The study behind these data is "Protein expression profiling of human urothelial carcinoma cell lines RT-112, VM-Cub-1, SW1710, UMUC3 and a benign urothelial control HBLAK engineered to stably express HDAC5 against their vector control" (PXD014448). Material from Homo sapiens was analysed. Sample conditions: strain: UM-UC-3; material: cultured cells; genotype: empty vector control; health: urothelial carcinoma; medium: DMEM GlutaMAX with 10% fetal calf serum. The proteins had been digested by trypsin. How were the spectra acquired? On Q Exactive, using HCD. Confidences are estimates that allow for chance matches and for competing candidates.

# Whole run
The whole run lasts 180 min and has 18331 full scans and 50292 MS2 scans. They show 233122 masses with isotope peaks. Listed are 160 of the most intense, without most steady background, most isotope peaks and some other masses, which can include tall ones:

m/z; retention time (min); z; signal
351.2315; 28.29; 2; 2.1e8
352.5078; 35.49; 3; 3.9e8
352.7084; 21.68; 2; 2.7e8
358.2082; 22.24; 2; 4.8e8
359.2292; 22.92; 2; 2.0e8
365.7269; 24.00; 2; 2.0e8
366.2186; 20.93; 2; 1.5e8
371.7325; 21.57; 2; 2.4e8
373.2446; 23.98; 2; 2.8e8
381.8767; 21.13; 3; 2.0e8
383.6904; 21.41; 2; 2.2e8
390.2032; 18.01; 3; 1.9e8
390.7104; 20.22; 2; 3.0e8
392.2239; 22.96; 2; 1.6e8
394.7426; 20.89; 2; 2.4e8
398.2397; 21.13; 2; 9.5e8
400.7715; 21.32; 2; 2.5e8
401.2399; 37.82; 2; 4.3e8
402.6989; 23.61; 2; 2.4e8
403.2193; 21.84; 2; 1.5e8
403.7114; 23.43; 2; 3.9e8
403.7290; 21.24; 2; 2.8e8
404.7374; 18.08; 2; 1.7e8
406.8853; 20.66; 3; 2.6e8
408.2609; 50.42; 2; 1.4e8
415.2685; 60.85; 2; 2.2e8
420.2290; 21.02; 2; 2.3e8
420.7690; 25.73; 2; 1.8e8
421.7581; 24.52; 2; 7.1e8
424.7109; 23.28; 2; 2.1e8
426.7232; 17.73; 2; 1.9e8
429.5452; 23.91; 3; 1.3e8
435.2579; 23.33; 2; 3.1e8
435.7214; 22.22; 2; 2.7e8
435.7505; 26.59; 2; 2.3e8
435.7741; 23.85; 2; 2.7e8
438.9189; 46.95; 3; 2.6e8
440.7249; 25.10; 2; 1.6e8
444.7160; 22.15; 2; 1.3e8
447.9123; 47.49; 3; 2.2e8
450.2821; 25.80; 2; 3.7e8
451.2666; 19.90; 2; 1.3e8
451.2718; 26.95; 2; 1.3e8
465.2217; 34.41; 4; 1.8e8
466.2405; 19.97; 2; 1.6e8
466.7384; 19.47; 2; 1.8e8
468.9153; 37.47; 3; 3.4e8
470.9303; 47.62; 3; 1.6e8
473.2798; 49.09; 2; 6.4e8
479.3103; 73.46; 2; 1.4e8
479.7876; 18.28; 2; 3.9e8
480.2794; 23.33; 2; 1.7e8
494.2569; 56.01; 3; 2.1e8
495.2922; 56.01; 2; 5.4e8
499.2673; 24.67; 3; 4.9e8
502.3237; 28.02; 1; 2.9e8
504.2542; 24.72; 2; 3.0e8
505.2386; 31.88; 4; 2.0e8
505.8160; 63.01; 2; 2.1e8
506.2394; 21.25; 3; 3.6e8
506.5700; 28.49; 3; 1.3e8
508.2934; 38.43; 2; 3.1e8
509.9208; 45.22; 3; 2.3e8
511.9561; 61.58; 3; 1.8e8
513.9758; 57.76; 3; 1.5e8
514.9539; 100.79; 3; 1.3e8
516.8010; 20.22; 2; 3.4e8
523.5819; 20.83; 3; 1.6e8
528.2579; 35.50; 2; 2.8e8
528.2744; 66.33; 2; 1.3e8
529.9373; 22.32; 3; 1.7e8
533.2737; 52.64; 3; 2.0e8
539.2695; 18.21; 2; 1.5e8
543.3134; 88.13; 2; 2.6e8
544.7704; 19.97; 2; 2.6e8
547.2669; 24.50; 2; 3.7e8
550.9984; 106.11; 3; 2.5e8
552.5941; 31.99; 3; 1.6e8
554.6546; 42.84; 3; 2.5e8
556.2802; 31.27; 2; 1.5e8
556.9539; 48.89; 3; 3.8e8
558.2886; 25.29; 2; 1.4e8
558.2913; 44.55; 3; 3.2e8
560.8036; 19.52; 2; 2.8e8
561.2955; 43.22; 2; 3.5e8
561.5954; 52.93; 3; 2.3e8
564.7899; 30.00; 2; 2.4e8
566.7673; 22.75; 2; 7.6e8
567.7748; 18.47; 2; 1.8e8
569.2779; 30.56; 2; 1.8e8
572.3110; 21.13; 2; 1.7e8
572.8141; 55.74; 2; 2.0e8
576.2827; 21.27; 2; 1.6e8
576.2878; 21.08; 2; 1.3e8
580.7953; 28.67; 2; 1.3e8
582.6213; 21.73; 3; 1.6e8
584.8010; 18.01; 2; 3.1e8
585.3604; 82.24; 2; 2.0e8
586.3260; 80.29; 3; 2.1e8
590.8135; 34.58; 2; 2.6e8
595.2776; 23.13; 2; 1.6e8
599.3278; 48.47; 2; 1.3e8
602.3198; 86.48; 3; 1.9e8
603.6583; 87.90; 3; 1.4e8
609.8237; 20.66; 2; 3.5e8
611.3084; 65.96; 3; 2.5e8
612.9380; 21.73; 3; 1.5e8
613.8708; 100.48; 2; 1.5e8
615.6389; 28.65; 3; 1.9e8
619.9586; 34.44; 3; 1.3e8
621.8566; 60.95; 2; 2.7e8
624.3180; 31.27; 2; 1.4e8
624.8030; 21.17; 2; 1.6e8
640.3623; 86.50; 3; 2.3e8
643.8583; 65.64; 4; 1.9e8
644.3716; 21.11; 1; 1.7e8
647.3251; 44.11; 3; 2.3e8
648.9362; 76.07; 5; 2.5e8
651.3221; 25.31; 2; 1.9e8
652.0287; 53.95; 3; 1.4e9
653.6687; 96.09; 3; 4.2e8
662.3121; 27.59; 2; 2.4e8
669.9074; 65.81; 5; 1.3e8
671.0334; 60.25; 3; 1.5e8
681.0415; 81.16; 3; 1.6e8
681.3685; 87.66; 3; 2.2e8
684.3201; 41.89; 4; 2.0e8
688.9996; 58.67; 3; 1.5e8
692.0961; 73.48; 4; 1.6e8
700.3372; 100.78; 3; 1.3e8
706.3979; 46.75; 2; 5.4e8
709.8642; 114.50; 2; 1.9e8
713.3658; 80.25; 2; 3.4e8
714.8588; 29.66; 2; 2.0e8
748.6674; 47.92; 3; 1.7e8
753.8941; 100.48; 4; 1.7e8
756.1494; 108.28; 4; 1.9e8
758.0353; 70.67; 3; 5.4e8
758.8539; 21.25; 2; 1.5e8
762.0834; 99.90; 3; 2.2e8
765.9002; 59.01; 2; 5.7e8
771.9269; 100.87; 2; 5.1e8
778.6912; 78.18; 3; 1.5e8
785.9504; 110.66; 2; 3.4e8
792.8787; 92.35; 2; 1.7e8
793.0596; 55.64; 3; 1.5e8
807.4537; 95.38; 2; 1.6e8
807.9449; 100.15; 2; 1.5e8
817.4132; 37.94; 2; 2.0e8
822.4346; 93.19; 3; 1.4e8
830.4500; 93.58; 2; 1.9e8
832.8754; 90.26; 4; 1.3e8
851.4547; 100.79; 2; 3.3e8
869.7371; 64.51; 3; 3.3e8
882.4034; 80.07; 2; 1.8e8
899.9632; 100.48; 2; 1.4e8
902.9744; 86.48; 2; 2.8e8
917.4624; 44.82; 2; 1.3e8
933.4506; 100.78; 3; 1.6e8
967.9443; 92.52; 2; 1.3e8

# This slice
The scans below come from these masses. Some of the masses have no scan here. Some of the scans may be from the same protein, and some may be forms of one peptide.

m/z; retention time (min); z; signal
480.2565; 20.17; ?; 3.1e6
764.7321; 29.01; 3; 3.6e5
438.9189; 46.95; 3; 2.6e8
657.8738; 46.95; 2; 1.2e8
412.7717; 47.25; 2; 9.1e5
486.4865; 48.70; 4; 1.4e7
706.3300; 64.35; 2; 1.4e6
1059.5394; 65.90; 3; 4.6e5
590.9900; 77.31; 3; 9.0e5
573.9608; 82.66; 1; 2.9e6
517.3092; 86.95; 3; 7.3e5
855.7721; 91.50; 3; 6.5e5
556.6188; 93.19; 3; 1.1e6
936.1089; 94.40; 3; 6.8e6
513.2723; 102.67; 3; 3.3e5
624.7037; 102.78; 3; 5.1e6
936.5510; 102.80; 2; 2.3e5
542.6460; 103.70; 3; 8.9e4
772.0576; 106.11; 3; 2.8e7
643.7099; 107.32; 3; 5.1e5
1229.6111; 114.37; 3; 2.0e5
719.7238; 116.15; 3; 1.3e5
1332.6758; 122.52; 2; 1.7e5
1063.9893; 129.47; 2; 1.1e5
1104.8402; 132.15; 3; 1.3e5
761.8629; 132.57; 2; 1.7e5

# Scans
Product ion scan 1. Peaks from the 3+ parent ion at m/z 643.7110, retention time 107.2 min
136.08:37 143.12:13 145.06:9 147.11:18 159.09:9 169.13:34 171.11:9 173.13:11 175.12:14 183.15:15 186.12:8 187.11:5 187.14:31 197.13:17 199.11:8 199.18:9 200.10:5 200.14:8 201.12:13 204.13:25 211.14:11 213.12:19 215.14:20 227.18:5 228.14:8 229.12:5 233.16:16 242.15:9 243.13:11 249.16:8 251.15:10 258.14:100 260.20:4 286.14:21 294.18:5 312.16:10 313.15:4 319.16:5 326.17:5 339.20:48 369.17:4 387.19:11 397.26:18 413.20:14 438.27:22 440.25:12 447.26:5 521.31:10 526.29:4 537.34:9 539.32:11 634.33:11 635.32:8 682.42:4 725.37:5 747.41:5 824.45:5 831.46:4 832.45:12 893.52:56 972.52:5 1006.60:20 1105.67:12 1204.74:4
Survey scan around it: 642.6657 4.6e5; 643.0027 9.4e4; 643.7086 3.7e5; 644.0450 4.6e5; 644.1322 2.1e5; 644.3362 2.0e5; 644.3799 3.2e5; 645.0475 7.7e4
Best candidate: (cam)-DITPLQVVLPNTALHLK
Reliability: 65%
From: Major vault protein (MVP, Q14764), if the peptide is right
Peak assignments: 145.06 (a1+) | 147.11 (y1+) | 258.14 (a2+) | 260.20 (y2+) | 286.14 (b2+) | 313.15 (internal PNT) | 339.20 (internal PLQ) | 369.17 (b3-H2O+) | 387.19 (b3+) | 397.26 (y3+) | 438.27 (internal PLQV) | 440.25 (internal TPLQ) | 447.26 (y8++) | 537.34 (internal PLQVV) | 634.33 (internal PNTALH) | 682.42 (y6+) | 725.37 (b6+) | 824.45 (b7+) | 893.52 (y8+) | 1006.60 (y9+) | 1105.67 (y10+) | 1204.74 (y11+)

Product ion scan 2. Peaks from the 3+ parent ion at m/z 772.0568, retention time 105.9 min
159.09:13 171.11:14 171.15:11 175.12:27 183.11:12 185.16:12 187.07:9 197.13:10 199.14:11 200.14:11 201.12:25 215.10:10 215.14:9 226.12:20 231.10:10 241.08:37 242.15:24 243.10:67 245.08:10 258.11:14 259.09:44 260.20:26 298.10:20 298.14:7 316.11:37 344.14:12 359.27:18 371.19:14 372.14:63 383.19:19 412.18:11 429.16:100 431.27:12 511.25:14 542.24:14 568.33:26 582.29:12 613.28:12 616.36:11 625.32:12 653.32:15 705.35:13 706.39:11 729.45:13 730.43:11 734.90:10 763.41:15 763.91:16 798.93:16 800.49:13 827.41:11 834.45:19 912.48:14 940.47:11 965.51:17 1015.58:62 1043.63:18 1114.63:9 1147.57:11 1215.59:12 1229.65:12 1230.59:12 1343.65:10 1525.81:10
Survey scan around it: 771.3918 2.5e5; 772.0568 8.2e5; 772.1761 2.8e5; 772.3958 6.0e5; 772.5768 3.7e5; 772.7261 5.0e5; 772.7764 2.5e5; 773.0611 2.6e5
Best candidate: not identified

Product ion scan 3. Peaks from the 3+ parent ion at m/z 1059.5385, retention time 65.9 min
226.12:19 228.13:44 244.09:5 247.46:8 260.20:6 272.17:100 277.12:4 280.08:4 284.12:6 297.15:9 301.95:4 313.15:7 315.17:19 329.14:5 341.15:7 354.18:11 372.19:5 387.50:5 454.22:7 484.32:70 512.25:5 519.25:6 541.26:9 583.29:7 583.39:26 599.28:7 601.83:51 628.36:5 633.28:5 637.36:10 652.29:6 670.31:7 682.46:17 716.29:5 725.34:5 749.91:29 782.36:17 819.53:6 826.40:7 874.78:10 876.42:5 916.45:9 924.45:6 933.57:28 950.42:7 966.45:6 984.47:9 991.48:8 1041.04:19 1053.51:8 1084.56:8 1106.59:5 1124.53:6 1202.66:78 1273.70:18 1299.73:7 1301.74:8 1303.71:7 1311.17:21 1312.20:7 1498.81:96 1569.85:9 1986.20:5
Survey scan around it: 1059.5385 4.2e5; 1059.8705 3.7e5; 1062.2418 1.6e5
Best candidate: (cam)-VASGPSPGEGISPQSAQAPQAPGDNHVVPVLR
Reliability: 40%
From: Major vault protein (MVP, Q14764), if the peptide is right
Peak assignments: 226.12 (internal PQ) | 228.13 (b2+) | 244.09 (internal GEG) | 284.12 (internal PGE) | 297.15 (b3-H2O+) | 313.15 (internal SPQ) | 315.17 (b3+) | 329.14 (internal SGPS) | 341.15 (internal PGEG) | 354.18 (b4-H2O+) | 372.19 (b4+) | 454.22 (internal PGEGI) | 484.32 (y4+) | 512.25 (internal PQSAQ) | 541.26 (internal PGEGIS) | 583.29 (internal PQSAQA) | 583.39 (y5+) | 601.83 (y11++) | 637.36 (y12++) | 682.46 (y6+) | 749.91 (y14++) | 819.53 (y7+) | 933.57 (y8+) | 991.48 (b11-H2O+) | 1041.04 (y20++) | 1084.56 (y21++) | 1202.66 (y11+) | 1273.70 (y12+) | 1311.17 (y26++) | 1498.81 (y14+) | 1569.85 (y15+)

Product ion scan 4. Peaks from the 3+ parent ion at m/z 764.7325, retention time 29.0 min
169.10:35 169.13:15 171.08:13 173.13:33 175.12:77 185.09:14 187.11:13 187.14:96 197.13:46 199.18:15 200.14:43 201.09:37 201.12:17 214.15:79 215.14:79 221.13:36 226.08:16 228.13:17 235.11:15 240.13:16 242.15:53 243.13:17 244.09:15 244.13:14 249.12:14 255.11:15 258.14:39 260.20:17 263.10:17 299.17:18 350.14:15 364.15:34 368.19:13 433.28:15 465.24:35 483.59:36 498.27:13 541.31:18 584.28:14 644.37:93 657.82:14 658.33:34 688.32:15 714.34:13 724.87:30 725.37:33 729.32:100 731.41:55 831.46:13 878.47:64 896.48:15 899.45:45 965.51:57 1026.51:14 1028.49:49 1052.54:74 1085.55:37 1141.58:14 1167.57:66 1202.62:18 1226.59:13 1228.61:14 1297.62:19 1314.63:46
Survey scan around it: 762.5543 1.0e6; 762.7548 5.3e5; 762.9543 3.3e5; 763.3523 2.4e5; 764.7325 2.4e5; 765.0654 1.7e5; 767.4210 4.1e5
Best candidate: (cam)-LASEAKPAAVAAENEEIGSHIK
Reliability: 30%
From: Talin-1 (TLN1, Q9Y490), if the peptide is right
Peak assignments: 214.15 (a2+) | 242.15 (b2+) | 260.20 (y2+) | 498.27 (b10++) | 541.31 (y5+) | 725.37 (y14-H2O++) | 878.47 (b9-H2O+) | 896.48 (b9+) | 1026.51 (y9+) | 1052.54 (y21-H2O++) | 1226.59 (y11+) | 1297.62 (y12+)

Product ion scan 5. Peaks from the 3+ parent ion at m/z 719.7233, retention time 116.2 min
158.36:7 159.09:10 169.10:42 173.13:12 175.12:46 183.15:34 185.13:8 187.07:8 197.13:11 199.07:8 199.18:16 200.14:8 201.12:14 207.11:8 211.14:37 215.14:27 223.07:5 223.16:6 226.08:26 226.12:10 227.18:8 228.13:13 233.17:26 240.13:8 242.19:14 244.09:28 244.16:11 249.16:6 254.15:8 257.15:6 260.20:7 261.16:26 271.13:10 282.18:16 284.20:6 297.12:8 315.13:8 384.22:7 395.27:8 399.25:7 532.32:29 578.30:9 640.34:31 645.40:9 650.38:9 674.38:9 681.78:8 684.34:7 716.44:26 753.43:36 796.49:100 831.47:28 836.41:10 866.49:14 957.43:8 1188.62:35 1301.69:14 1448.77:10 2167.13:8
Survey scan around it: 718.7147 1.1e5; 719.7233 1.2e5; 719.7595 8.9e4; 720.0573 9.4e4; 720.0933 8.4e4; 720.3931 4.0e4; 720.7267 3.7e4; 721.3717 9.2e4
Best candidate: ENAPAIIFIDEIDAIATK(cam)R
Reliability: 70%
From: 26S proteasome regulatory subunit 6B (PSMC4, P43686), if the peptide is right
Peak assignments: 175.12 (y1+) | 226.08 (b2-H2O+) | 240.13 (internal APA) | 244.09 (b2+) | 282.18 (internal PAI) | 297.12 (b3-H2O+) | 315.13 (b3+) | 395.27 (internal PAII) | 532.32 (y4+) | 578.30 (b6-H2O+) | 645.40 (y5+) | 716.44 (y6+) | 831.47 (y7+) | 1188.62 (y10+) | 1301.69 (y11+) | 1448.77 (y12+)

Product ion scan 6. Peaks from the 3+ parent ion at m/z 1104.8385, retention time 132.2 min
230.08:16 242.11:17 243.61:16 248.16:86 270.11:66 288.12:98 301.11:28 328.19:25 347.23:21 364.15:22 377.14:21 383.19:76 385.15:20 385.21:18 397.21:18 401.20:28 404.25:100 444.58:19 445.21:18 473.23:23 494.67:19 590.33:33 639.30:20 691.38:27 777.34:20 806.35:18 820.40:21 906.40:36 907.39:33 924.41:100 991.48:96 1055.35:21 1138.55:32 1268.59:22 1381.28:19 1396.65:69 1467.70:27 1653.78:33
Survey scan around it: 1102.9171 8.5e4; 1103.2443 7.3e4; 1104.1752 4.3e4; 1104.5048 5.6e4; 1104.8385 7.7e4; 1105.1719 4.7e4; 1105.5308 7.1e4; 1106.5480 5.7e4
Best candidate: M(ox)PSQMEHAMETMMFTFHKFAGDKGYLTK selected as M+2
Reliability: 10%
Not ruled out: MPSQM(ox)EHAMETMMFTFHKFAGDKGYLTK selected as M+2 (prob. 10%); MPSQMEHAM(ox)ETMMFTFHKFAGDKGYLTK selected as M+2 (prob. 10%); MPSQMEHAMETMM(ox)FTFHKFAGDKGYLTK selected as M+2 (prob. 5%)
From: Protein S100-A10 (S100A10, P60903), if the peptide is right
Peak assignments (best match): 248.16 (y2+)

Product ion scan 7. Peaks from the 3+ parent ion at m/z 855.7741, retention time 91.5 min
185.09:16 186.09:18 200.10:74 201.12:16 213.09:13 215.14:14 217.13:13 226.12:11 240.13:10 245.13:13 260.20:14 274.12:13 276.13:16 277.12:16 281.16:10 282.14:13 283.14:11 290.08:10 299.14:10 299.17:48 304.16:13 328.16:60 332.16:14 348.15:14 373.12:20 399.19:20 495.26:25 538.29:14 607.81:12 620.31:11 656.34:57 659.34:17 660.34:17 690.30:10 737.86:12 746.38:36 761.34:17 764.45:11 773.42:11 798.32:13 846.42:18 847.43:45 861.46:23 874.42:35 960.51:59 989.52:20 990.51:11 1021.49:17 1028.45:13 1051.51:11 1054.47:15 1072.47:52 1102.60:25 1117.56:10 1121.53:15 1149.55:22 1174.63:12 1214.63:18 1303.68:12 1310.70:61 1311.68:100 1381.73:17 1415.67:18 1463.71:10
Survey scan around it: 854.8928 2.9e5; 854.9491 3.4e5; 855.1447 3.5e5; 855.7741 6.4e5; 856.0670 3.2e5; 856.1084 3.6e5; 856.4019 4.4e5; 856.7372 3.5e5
Best candidate: (cam)-IPQSHIQQIC(cam)ETILTSGENLAR
Reliability: 20%
Not ruled out: IPQSH(cam)IQQIC(cam)ETILTSGENLAR (prob. 15%)
From: Glutathione S-transferase LANCL1 (LANCL1, O43813), if the peptide is right
Peak assignments (best match): 299.17 (internal NLA) | 495.26 (b8++) | 620.31 (b5+) | 659.34 (y6+) | 737.86 (b12-H2O++) | 746.38 (y7+) | 847.43 (y8+) | 861.46 (b7+) | 960.51 (y9+) | 989.52 (b8+) | 1102.60 (b9+) | 1174.63 (y11+) | 1303.68 (y12+) | 1463.71 (y13+)

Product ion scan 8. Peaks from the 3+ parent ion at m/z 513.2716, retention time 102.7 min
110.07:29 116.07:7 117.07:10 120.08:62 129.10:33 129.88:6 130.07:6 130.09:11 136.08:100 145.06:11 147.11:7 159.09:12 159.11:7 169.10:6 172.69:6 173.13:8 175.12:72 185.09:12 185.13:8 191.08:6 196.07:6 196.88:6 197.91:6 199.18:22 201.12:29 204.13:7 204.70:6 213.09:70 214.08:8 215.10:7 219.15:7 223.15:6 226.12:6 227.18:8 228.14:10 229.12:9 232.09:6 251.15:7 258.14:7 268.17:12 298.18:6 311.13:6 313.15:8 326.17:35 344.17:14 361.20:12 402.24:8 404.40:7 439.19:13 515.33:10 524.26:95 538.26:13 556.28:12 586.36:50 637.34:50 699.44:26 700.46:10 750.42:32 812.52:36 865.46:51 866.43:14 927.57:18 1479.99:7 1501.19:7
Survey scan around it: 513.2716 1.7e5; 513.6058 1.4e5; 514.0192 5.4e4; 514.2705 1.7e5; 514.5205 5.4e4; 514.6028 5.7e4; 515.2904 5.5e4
Best candidate: GSSGSVVVDLLYWR
Reliability: 99%
From: a variant or close relative of Reticulon-4 (RTN4, Q9NQC3)
Peak assignments: 117.07 (a2+) | 136.08 (imm. Y) | 145.06 (b2+) | 159.09 (imm. W) | 175.12 (y1+) | 199.18 (internal LL-CO) | 201.12 (internal DL-CO) | 214.08 (b3-H2O+) | 215.10 (internal VD) | 227.18 (internal LL) | 229.12 (internal DL) | 232.09 (b3+) | 344.17 (y2-NH3+) | 361.20 (y2+) | 524.26 (y3+) | 556.28 (b7-H2O+) | 637.34 (y4+) | 750.42 (y5+) | 865.46 (y6+)

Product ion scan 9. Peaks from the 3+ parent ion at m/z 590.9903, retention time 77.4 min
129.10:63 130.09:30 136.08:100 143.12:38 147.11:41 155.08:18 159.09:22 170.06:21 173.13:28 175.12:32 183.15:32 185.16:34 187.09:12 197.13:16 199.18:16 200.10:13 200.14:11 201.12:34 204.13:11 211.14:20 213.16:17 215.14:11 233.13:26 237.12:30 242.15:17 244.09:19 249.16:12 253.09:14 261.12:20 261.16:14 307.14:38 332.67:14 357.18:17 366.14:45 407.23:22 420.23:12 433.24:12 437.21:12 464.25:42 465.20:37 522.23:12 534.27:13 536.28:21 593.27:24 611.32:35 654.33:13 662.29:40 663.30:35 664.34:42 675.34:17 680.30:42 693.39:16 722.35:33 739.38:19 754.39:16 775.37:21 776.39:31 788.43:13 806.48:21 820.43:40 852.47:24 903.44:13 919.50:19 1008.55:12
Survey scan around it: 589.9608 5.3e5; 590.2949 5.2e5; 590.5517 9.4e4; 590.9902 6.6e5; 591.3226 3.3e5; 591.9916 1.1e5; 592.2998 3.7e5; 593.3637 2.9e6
Best candidate: (cam)-LLHDQVGVIQFGPYK
Reliability: 60%
Not ruled out: LLH(cam)DQVGVIQFGPYK (prob. 15%)
From: Coatomer subunit alpha (COPA, P53621), if the peptide is right
Peak assignments (best match): 129.10 (y1-H2O+) | 130.09 (y1-NH3+) | 136.08 (imm. Y) | 143.12 (a1+) | 147.11 (y1+) | 332.67 (b5++) | 407.23 (y3+) | 464.25 (y4+) | 536.28 (b4+) | 611.32 (y5+) | 664.34 (b5+) | 722.35 (y6-NH3+) | 739.38 (y6+) | 820.43 (b7+) | 852.47 (y7+) | 919.50 (b8+) | 1008.55 (y9+)

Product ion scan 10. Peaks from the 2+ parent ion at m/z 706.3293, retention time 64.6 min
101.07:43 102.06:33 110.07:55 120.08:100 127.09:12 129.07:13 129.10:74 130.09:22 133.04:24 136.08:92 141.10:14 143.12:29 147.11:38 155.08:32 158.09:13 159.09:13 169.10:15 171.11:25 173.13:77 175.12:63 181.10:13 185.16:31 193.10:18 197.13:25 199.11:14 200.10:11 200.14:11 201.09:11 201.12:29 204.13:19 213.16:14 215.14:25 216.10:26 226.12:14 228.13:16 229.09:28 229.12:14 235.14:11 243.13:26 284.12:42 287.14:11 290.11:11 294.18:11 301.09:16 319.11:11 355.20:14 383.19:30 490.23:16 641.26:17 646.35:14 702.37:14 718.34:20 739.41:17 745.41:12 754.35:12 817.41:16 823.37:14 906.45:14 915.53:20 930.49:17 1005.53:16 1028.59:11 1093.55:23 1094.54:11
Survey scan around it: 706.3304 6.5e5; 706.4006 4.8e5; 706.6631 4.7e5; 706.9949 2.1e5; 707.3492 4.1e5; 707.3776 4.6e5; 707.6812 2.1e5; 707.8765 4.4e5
Best candidate: (cam)-C(cam)TYLVLDEADR
Reliability: 65%
From: Probable ATP-dependent RNA helicase DDX17 (DDX17, Q92841), if the peptide is right
Peak assignments: 102.06 (imm. E) | 133.04 (imm. C(cam)) | 136.08 (imm. Y) | 158.09 (y1-NH3+) | 175.12 (y1+) | 301.09 (b2-H2O+) | 319.11 (b2+) | 490.23 (y4+) | 718.34 (y6+) | 817.41 (y7+) | 930.49 (y8+) | 1093.55 (y9+)

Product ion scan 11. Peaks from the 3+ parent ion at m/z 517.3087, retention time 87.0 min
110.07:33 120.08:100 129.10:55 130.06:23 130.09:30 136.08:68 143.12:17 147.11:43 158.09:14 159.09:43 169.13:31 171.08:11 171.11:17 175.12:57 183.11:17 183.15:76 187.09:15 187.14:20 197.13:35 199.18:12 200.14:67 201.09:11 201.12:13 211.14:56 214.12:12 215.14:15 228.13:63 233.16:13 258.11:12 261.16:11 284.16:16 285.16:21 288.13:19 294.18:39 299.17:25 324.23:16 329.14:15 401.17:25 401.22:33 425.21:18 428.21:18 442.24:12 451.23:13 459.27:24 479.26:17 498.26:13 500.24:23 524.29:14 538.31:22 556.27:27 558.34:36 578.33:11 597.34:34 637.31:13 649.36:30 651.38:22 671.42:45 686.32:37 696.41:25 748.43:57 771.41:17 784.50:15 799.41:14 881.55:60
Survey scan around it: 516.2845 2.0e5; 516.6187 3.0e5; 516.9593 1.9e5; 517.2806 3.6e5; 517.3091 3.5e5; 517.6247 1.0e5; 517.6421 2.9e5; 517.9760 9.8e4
Best candidate: (cam)-AVAEQIPLLVQGVR
Reliability: 75%
From: Talin-1 (TLN1, Q9Y490), if the peptide is right
Peak assignments: 158.09 (y1-NH3+) | 175.12 (y1+) | 200.14 (a2+) | 228.13 (b2+) | 285.16 (internal VQG) | 299.17 (b3+) | 324.23 (internal IPL) | 329.14 (internal AEQ) | 428.21 (b4+) | 442.24 (y4-NH3+) | 459.27 (y4+) | 556.27 (b5+) | 558.34 (y5+) | 671.42 (y6+) | 784.50 (y7+) | 881.55 (y8+)

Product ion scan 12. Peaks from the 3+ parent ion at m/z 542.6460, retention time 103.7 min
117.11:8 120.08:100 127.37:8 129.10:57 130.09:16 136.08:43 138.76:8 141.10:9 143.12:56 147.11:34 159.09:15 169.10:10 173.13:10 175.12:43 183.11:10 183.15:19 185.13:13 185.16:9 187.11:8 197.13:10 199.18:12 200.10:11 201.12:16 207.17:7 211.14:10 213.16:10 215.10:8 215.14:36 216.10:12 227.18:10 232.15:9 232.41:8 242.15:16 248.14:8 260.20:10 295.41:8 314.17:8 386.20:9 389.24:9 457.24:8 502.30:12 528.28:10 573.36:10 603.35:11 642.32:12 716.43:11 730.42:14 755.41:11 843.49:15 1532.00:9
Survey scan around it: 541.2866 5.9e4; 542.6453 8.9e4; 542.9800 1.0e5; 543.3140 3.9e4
Best candidate: (cam)-LASQANIAQVLAELK
Reliability: 70%
From: AP-2 complex subunit beta (AP2B1, P63010) (or a close relative), if the peptide is right
Peak assignments: 129.10 (y1-H2O+) | 130.09 (y1-NH3+) | 143.12 (a1+) | 147.11 (y1+) | 242.15 (b2+) | 260.20 (y2+) | 389.24 (y3+) | 457.24 (b4+) | 528.28 (b5+) | 573.36 (y5+) | 642.32 (b6+) | 755.41 (b7+)

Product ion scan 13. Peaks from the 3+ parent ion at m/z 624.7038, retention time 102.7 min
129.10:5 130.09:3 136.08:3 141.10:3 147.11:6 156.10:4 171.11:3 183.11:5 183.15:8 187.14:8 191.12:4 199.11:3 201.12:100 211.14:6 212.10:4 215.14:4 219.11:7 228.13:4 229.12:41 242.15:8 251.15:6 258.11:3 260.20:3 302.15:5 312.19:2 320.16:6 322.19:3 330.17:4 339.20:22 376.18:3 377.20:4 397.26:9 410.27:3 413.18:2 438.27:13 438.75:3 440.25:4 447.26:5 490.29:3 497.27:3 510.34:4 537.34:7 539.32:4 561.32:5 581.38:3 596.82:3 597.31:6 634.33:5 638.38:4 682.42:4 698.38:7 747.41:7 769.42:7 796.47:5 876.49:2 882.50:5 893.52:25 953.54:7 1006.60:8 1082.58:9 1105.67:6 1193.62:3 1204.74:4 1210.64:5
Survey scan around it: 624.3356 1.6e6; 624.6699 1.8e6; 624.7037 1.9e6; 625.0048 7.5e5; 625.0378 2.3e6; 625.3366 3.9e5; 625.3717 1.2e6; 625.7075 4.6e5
Best candidate: DITPLQVVLPNTALHLK
Reliability: 99%
From: Major vault protein (MVP, Q14764)
Peak assignments: 129.10 (y1-H2O+) | 130.09 (y1-NH3+) | 147.11 (y1+) | 171.11 (internal TP-CO) | 183.15 (internal PL-CO) | 187.14 (internal IT-CO) | 199.11 (internal TP) | 201.12 (a2+) | 211.14 (internal PL) | 212.10 (internal PN) | 215.14 (internal IT) | 228.13 (internal QV) | 229.12 (b2+) | 242.15 (internal LQ) | 251.15 (internal LH) | 260.20 (y2+) | 312.19 (internal ITP) | 322.19 (internal ALH) | 330.17 (b3+) | 339.20 (internal PLQ) | 397.26 (y3+) | 438.27 (internal PLQV) | 438.75 (y8-NH3++) | 447.26 (y8++) | 497.27 (internal PNTAL) | 510.34 (y4+) | 537.34 (internal PLQVV) | 581.38 (y5+) | 634.33 (internal PNTALH) | 682.42 (y6+) | 796.47 (y7+) | 876.49 (y8-NH3+) | 893.52 (y8+) | 1006.60 (y9+) | 1105.67 (y10+) | 1204.74 (y11+)

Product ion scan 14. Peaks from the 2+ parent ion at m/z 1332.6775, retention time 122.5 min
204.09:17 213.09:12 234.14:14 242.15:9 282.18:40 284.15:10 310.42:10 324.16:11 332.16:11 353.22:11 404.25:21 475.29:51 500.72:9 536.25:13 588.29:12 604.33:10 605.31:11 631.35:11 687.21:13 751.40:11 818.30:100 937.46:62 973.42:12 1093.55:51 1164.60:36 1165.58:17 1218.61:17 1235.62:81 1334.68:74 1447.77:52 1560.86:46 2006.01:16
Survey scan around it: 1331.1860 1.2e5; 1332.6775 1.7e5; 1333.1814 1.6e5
Best candidate: ITGTSQADC(cam)AVLIVAAGVGEFEAGISK
Reliability: 99%
From: Elongation factor 1-alpha 1 (EEF1A1, P68104) (or a close relative)
Peak assignments: 234.14 (y2+) | 404.25 (y4+) | 475.29 (y5+) | 588.29 (b6+) | 604.33 (y6+) | 751.40 (y7+) | 937.46 (y9+) | 1093.55 (y11+) | 1164.60 (y12+) | 1218.61 (y13-NH3+) | 1235.62 (y13+) | 1334.68 (y14+) | 1447.77 (y15+) | 1560.86 (y16+) | 2006.01 (y20+)

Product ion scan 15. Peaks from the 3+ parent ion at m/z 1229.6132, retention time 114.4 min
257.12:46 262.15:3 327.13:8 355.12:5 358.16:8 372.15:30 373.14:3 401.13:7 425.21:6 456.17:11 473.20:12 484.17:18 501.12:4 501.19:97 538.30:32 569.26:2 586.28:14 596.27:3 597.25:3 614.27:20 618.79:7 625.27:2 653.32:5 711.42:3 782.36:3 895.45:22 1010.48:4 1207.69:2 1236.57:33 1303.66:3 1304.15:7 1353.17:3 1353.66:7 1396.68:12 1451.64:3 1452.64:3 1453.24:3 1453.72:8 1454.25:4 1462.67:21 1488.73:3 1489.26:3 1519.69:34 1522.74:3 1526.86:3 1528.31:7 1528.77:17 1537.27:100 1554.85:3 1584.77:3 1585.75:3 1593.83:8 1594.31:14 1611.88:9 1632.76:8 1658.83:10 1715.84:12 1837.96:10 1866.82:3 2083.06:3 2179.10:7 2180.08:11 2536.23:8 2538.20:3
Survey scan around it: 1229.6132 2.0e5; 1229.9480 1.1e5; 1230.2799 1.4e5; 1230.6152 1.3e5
Best candidate: (cam)-AQDEIPALSVSRPQTGLSFLGPEPEDLEDLYSR
Reliability: 70%
From: 26S proteasome regulatory subunit 6B (PSMC4, P43686), if the peptide is right
Peak assignments: 257.12 (b2+) | 262.15 (y2+) | 355.12 (b3-NH3+) | 358.16 (internal DEI) | 372.15 (b3+) | 373.14 (internal QDE) | 425.21 (y3+) | 473.20 (a4+) | 484.17 (b4-NH3+) | 501.19 (b4+) | 538.30 (y4+) | 586.28 (a5+) | 596.27 (b5-H2O+) | 597.25 (b5-NH3+) | 614.27 (b5+) | 618.79 (y10++) | 653.32 (y5+) | 782.36 (b7+) | 895.45 (b8+) | 1010.48 (y8+) | 1236.57 (y10+) | 1353.17 (y24++) | 1353.66 (y24++ isotope) | 1396.68 (b26++) | 1453.24 (b27++) | 1462.67 (y12+) | 1488.73 (y27++) | 1519.69 (y13+) | 1528.77 (y28-NH3++) | 1537.27 (y28++) | 1593.83 (y29++) | 1632.76 (y14+) | 1715.84 (y31++)

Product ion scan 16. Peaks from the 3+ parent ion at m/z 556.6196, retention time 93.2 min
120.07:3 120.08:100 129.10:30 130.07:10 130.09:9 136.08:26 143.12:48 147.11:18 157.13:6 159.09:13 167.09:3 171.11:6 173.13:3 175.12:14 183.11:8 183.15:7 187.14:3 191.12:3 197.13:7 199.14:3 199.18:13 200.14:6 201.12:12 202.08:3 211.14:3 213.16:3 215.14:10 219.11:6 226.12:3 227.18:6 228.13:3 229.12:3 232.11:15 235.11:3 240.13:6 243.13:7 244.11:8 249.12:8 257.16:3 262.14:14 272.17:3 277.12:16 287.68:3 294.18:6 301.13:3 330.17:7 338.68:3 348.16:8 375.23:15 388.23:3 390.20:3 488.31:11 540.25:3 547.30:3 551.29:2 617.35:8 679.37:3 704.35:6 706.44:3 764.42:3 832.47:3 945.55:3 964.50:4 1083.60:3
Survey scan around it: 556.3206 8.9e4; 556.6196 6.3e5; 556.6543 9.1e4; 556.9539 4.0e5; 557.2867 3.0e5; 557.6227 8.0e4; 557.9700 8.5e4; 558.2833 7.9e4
Best candidate: KQNWFEAFEILDK
Reliability: 99%
From: Probable serine carboxypeptidase CPVL (CPVL, Q9H3G5)
Peak assignments: 120.08 (b2-H2O++) | 129.10 (y1-H2O+) | 130.09 (y1-NH3+) | 147.11 (y1+) | 159.09 (imm. W) | 240.13 (b2-NH3+) | 257.16 (b2+) | 262.14 (y2+) | 348.16 (internal FEA) | 375.23 (y3+) | 390.20 (internal FEI) | 488.31 (y4+) | 540.25 (b4-NH3+) | 617.35 (y5+) | 704.35 (b5+) | 764.42 (y6+) | 964.50 (y8+)

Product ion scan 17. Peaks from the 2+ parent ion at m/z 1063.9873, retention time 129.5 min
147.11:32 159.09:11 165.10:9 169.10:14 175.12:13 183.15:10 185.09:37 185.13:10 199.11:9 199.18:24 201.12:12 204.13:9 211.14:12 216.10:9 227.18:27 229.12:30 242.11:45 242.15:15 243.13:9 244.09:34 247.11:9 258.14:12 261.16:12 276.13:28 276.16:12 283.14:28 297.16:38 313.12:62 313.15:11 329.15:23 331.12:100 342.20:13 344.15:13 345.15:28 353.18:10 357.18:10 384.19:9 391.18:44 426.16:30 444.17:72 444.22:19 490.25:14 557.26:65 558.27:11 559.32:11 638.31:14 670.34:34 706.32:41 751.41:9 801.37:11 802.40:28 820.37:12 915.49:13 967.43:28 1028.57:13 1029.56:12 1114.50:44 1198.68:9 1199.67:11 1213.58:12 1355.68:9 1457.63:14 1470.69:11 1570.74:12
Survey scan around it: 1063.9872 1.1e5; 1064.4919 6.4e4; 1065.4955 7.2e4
Best candidate: (ac)-AAGSDLLDEVFFNSEVDEK
Reliability: 99%
From: Transcription initiation factor TFIID subunit 4 (TAF4, O00268)
Peak assignments: 147.11 (y1+) | 185.09 (b2+) | 199.18 (internal LL-CO) | 201.12 (internal DL-CO) | 216.10 (internal AGS) | 227.18 (internal LL) | 229.12 (internal DL) | 242.11 (b3+) | 258.14 (y2-H2O+) | 276.16 (y2+) | 313.12 (internal NSE-H2O) | 329.15 (b4+) | 331.12 (internal NSE) | 342.20 (internal DLL) | 344.15 (internal DEV) | 391.18 (y3+) | 426.16 (b5-H2O+) | 444.17 (b5+) | 490.25 (y4+) | 557.26 (b6+) | 670.34 (b7+) | 706.32 (y6+) | 820.37 (y7+) | 967.43 (y8+) | 1114.50 (y9+) | 1213.58 (y10+) | 1457.63 (y12+) | 1570.74 (y13+)

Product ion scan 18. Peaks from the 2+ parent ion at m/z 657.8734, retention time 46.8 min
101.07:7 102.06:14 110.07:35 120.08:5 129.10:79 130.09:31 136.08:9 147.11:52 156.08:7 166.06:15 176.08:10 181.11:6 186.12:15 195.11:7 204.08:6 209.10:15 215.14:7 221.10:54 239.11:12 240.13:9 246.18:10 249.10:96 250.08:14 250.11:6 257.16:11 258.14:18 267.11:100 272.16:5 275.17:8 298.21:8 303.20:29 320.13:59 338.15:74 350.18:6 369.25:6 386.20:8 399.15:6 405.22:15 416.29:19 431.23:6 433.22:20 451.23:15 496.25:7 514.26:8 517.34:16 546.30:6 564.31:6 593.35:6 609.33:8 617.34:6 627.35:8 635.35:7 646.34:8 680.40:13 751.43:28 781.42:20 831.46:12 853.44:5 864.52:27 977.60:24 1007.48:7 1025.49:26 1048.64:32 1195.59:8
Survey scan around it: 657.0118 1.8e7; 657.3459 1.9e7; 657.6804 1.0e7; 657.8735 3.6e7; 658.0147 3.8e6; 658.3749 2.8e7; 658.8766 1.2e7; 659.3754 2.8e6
Best candidate: EHALLAYTLGVK
Reliability: 99%
From: Elongation factor 1-alpha 1 (EEF1A1, P68104) (or a close relative)
Peak assignments: 102.06 (a1+) | 110.07 (imm. H) | 129.10 (y1-H2O+) | 130.09 (y1-NH3+) | 136.08 (imm. Y) | 147.11 (y1+) | 181.11 (internal HA-CO) | 209.10 (internal HA) | 215.14 (internal TL) | 239.11 (a2+) | 246.18 (y2+) | 249.10 (b2-H2O+) | 267.11 (b2+) | 272.16 (internal TLG) | 298.21 (internal ALL) | 303.20 (y3+) | 320.13 (b3-H2O+) | 338.15 (b3+) | 369.25 (internal ALLA) | 416.29 (y4+) | 433.22 (b4-H2O+) | 451.23 (b4+) | 546.30 (b5-H2O+) | 564.31 (b5+) | 593.35 (y11++) | 617.34 (b6-H2O+) | 635.35 (b6+) | 680.40 (y6+) | 751.43 (y7+) | 864.52 (y8+) | 977.60 (y9+) | 1048.64 (y10+)
Likely also present: EDLRLPEGDLGKEIEQK [z=3] - 275.17 (y2+) | 514.26 (b4+) | 627.35 (b5+) | 646.34 (y5+) | 831.46 (y7+) | 853.44 (b7+) | 1025.49 (b9+) | 1195.59 (b11+)

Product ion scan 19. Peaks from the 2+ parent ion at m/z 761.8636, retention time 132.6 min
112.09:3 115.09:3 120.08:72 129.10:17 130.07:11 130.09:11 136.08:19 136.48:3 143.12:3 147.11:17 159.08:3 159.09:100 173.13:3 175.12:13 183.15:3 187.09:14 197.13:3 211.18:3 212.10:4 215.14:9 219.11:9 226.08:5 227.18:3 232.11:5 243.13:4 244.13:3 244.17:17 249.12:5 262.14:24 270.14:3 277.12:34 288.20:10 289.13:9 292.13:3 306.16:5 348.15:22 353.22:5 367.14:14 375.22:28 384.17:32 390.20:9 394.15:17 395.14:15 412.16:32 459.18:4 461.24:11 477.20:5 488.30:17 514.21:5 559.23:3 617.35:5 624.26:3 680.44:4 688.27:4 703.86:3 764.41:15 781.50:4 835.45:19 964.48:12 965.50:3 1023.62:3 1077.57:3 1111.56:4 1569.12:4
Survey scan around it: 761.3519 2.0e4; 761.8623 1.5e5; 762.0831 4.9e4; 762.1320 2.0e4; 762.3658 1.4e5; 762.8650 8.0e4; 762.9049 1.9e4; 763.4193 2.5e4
Relative to scan 16, this peptide measures about 145.12 Da lighter. Recurring here: that scan's y1+, y2+, y3+, y4+, y5+, y6+ and y8+. Shifted by that mass: scan 16's b5+ to 559.23 (b4+ here).
Best candidate: (pyro)-QNWFEAFEILDK
Reliability: 99%
From: Probable serine carboxypeptidase CPVL (CPVL, Q9H3G5)
Peak assignments: 120.08 (imm. F) | 129.10 (y1-H2O+) | 130.09 (y1-NH3+) | 147.11 (y1+) | 159.09 (imm. W) | 215.14 (internal EI-CO) | 219.11 (internal AF) | 226.08 (b2+) | 227.18 (internal IL) | 243.13 (internal EI) | 244.13 (y2-H2O+) | 249.12 (internal FE-CO) | 262.14 (y2+) | 277.12 (internal FE) | 348.15 (internal FEA) | 375.22 (y3+) | 384.17 (a3+) | 390.20 (internal FEI) | 394.15 (b3-H2O+) | 395.14 (b3-NH3+) | 412.16 (b3+) | 461.24 (internal AFEI) | 477.20 (internal EAFE) | 488.30 (y4+) | 559.23 (b4+) | 617.35 (y5+) | 688.27 (b5+) | 764.41 (y6+) | 835.45 (y7+) | 964.48 (y8+) | 1111.56 (y9+)

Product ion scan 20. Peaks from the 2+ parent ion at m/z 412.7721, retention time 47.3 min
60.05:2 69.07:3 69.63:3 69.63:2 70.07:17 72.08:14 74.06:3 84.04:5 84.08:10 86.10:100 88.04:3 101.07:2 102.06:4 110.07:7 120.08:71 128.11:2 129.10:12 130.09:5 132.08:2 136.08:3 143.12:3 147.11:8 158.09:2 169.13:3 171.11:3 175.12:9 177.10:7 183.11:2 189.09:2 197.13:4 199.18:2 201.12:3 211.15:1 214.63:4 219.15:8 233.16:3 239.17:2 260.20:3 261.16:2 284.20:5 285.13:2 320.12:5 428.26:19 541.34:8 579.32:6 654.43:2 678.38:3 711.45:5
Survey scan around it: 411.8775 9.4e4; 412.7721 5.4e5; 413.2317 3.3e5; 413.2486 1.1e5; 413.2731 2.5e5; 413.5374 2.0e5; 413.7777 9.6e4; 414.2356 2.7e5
Best candidate: LGILPVGR
Reliability: 99%
From: RNA-binding protein 27 (RBM27, Q9P2N5)
Peak assignments: 70.07 (imm. P) | 72.08 (imm. V) | 86.10 (imm. L/I) | 143.12 (a2+) | 158.09 (y1-NH3+) | 169.13 (internal PV-CO) | 171.11 (b2+) | 175.12 (y1+) | 197.13 (internal PV) | 211.15 (internal LP) | 214.63 (y4++) | 284.20 (b3+) | 428.26 (y4+) | 541.34 (y5+) | 654.43 (y6+) | 711.45 (y7+)

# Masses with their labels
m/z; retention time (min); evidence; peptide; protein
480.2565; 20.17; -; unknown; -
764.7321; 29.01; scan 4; (cam)-LASEAKPAAVAAENEEIGSHIK (only a guess); TLN1, if the peptide is right
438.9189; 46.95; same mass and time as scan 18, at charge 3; EHALLAYTLGVK; EEF1A1 (or a close relative)
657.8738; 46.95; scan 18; EHALLAYTLGVK; EEF1A1 (or a close relative)
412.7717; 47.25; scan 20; LGILPVGR; RBM27
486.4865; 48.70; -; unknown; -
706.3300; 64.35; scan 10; (cam)-C(cam)TYLVLDEADR (uncertain); DDX17, if the peptide is right
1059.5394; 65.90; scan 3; (cam)-VASGPSPGEGISPQSAQAPQAPGDNHVVPVLR (only a guess); MVP, if the peptide is right
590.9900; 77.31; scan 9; (cam)-LLHDQVGVIQFGPYK (uncertain); COPA, if the peptide is right
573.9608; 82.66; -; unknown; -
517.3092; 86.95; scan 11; (cam)-AVAEQIPLLVQGVR (uncertain); TLN1, if the peptide is right
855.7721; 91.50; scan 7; (cam)-IPQSHIQQIC(cam)ETILTSGENLAR (only a guess); LANCL1, if the peptide is right
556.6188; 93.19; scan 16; KQNWFEAFEILDK; CPVL
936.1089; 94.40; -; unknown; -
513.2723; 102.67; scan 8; GSSGSVVVDLLYWR; a variant or close relative of RTN4
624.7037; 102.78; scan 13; DITPLQVVLPNTALHLK; MVP
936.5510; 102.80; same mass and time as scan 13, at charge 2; DITPLQVVLPNTALHLK; MVP
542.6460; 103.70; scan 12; (cam)-LASQANIAQVLAELK (uncertain); AP2B1 (or a close relative), if the peptide is right
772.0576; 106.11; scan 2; unknown; -
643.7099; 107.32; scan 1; (cam)-DITPLQVVLPNTALHLK (uncertain); MVP, if the peptide is right
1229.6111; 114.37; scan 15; (cam)-AQDEIPALSVSRPQTGLSFLGPEPEDLEDLYSR (uncertain); PSMC4, if the peptide is right
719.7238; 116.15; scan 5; ENAPAIIFIDEIDAIATK(cam)R (uncertain); PSMC4, if the peptide is right
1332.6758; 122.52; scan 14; ITGTSQADC(cam)AVLIVAAGVGEFEAGISK; EEF1A1 (or a close relative)
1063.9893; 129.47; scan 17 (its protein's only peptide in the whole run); (ac)-AAGSDLLDEVFFNSEVDEK; TAF4 (rests on one peptide)
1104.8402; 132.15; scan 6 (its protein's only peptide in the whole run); M(ox)PSQMEHAMETMMFTFHKFAGDKGYLTK selected as M+2 (only a guess); S100A10, if the peptide is right (rests on one peptide)
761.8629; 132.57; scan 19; (pyro)-QNWFEAFEILDK; CPVL

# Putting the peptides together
- Scans 14 and 18: 2 peptides of Elongation factor 1-alpha 1 (EEF1A1, P68104). These scans cover residues 103-129 and 135-146 of its 462 residues. Each could also come from a close relative.
- Scans 16 and 19: 2 peptides of Probable serine carboxypeptidase CPVL (CPVL, Q9H3G5). These scans cover residues 280-292 of its 476 residues.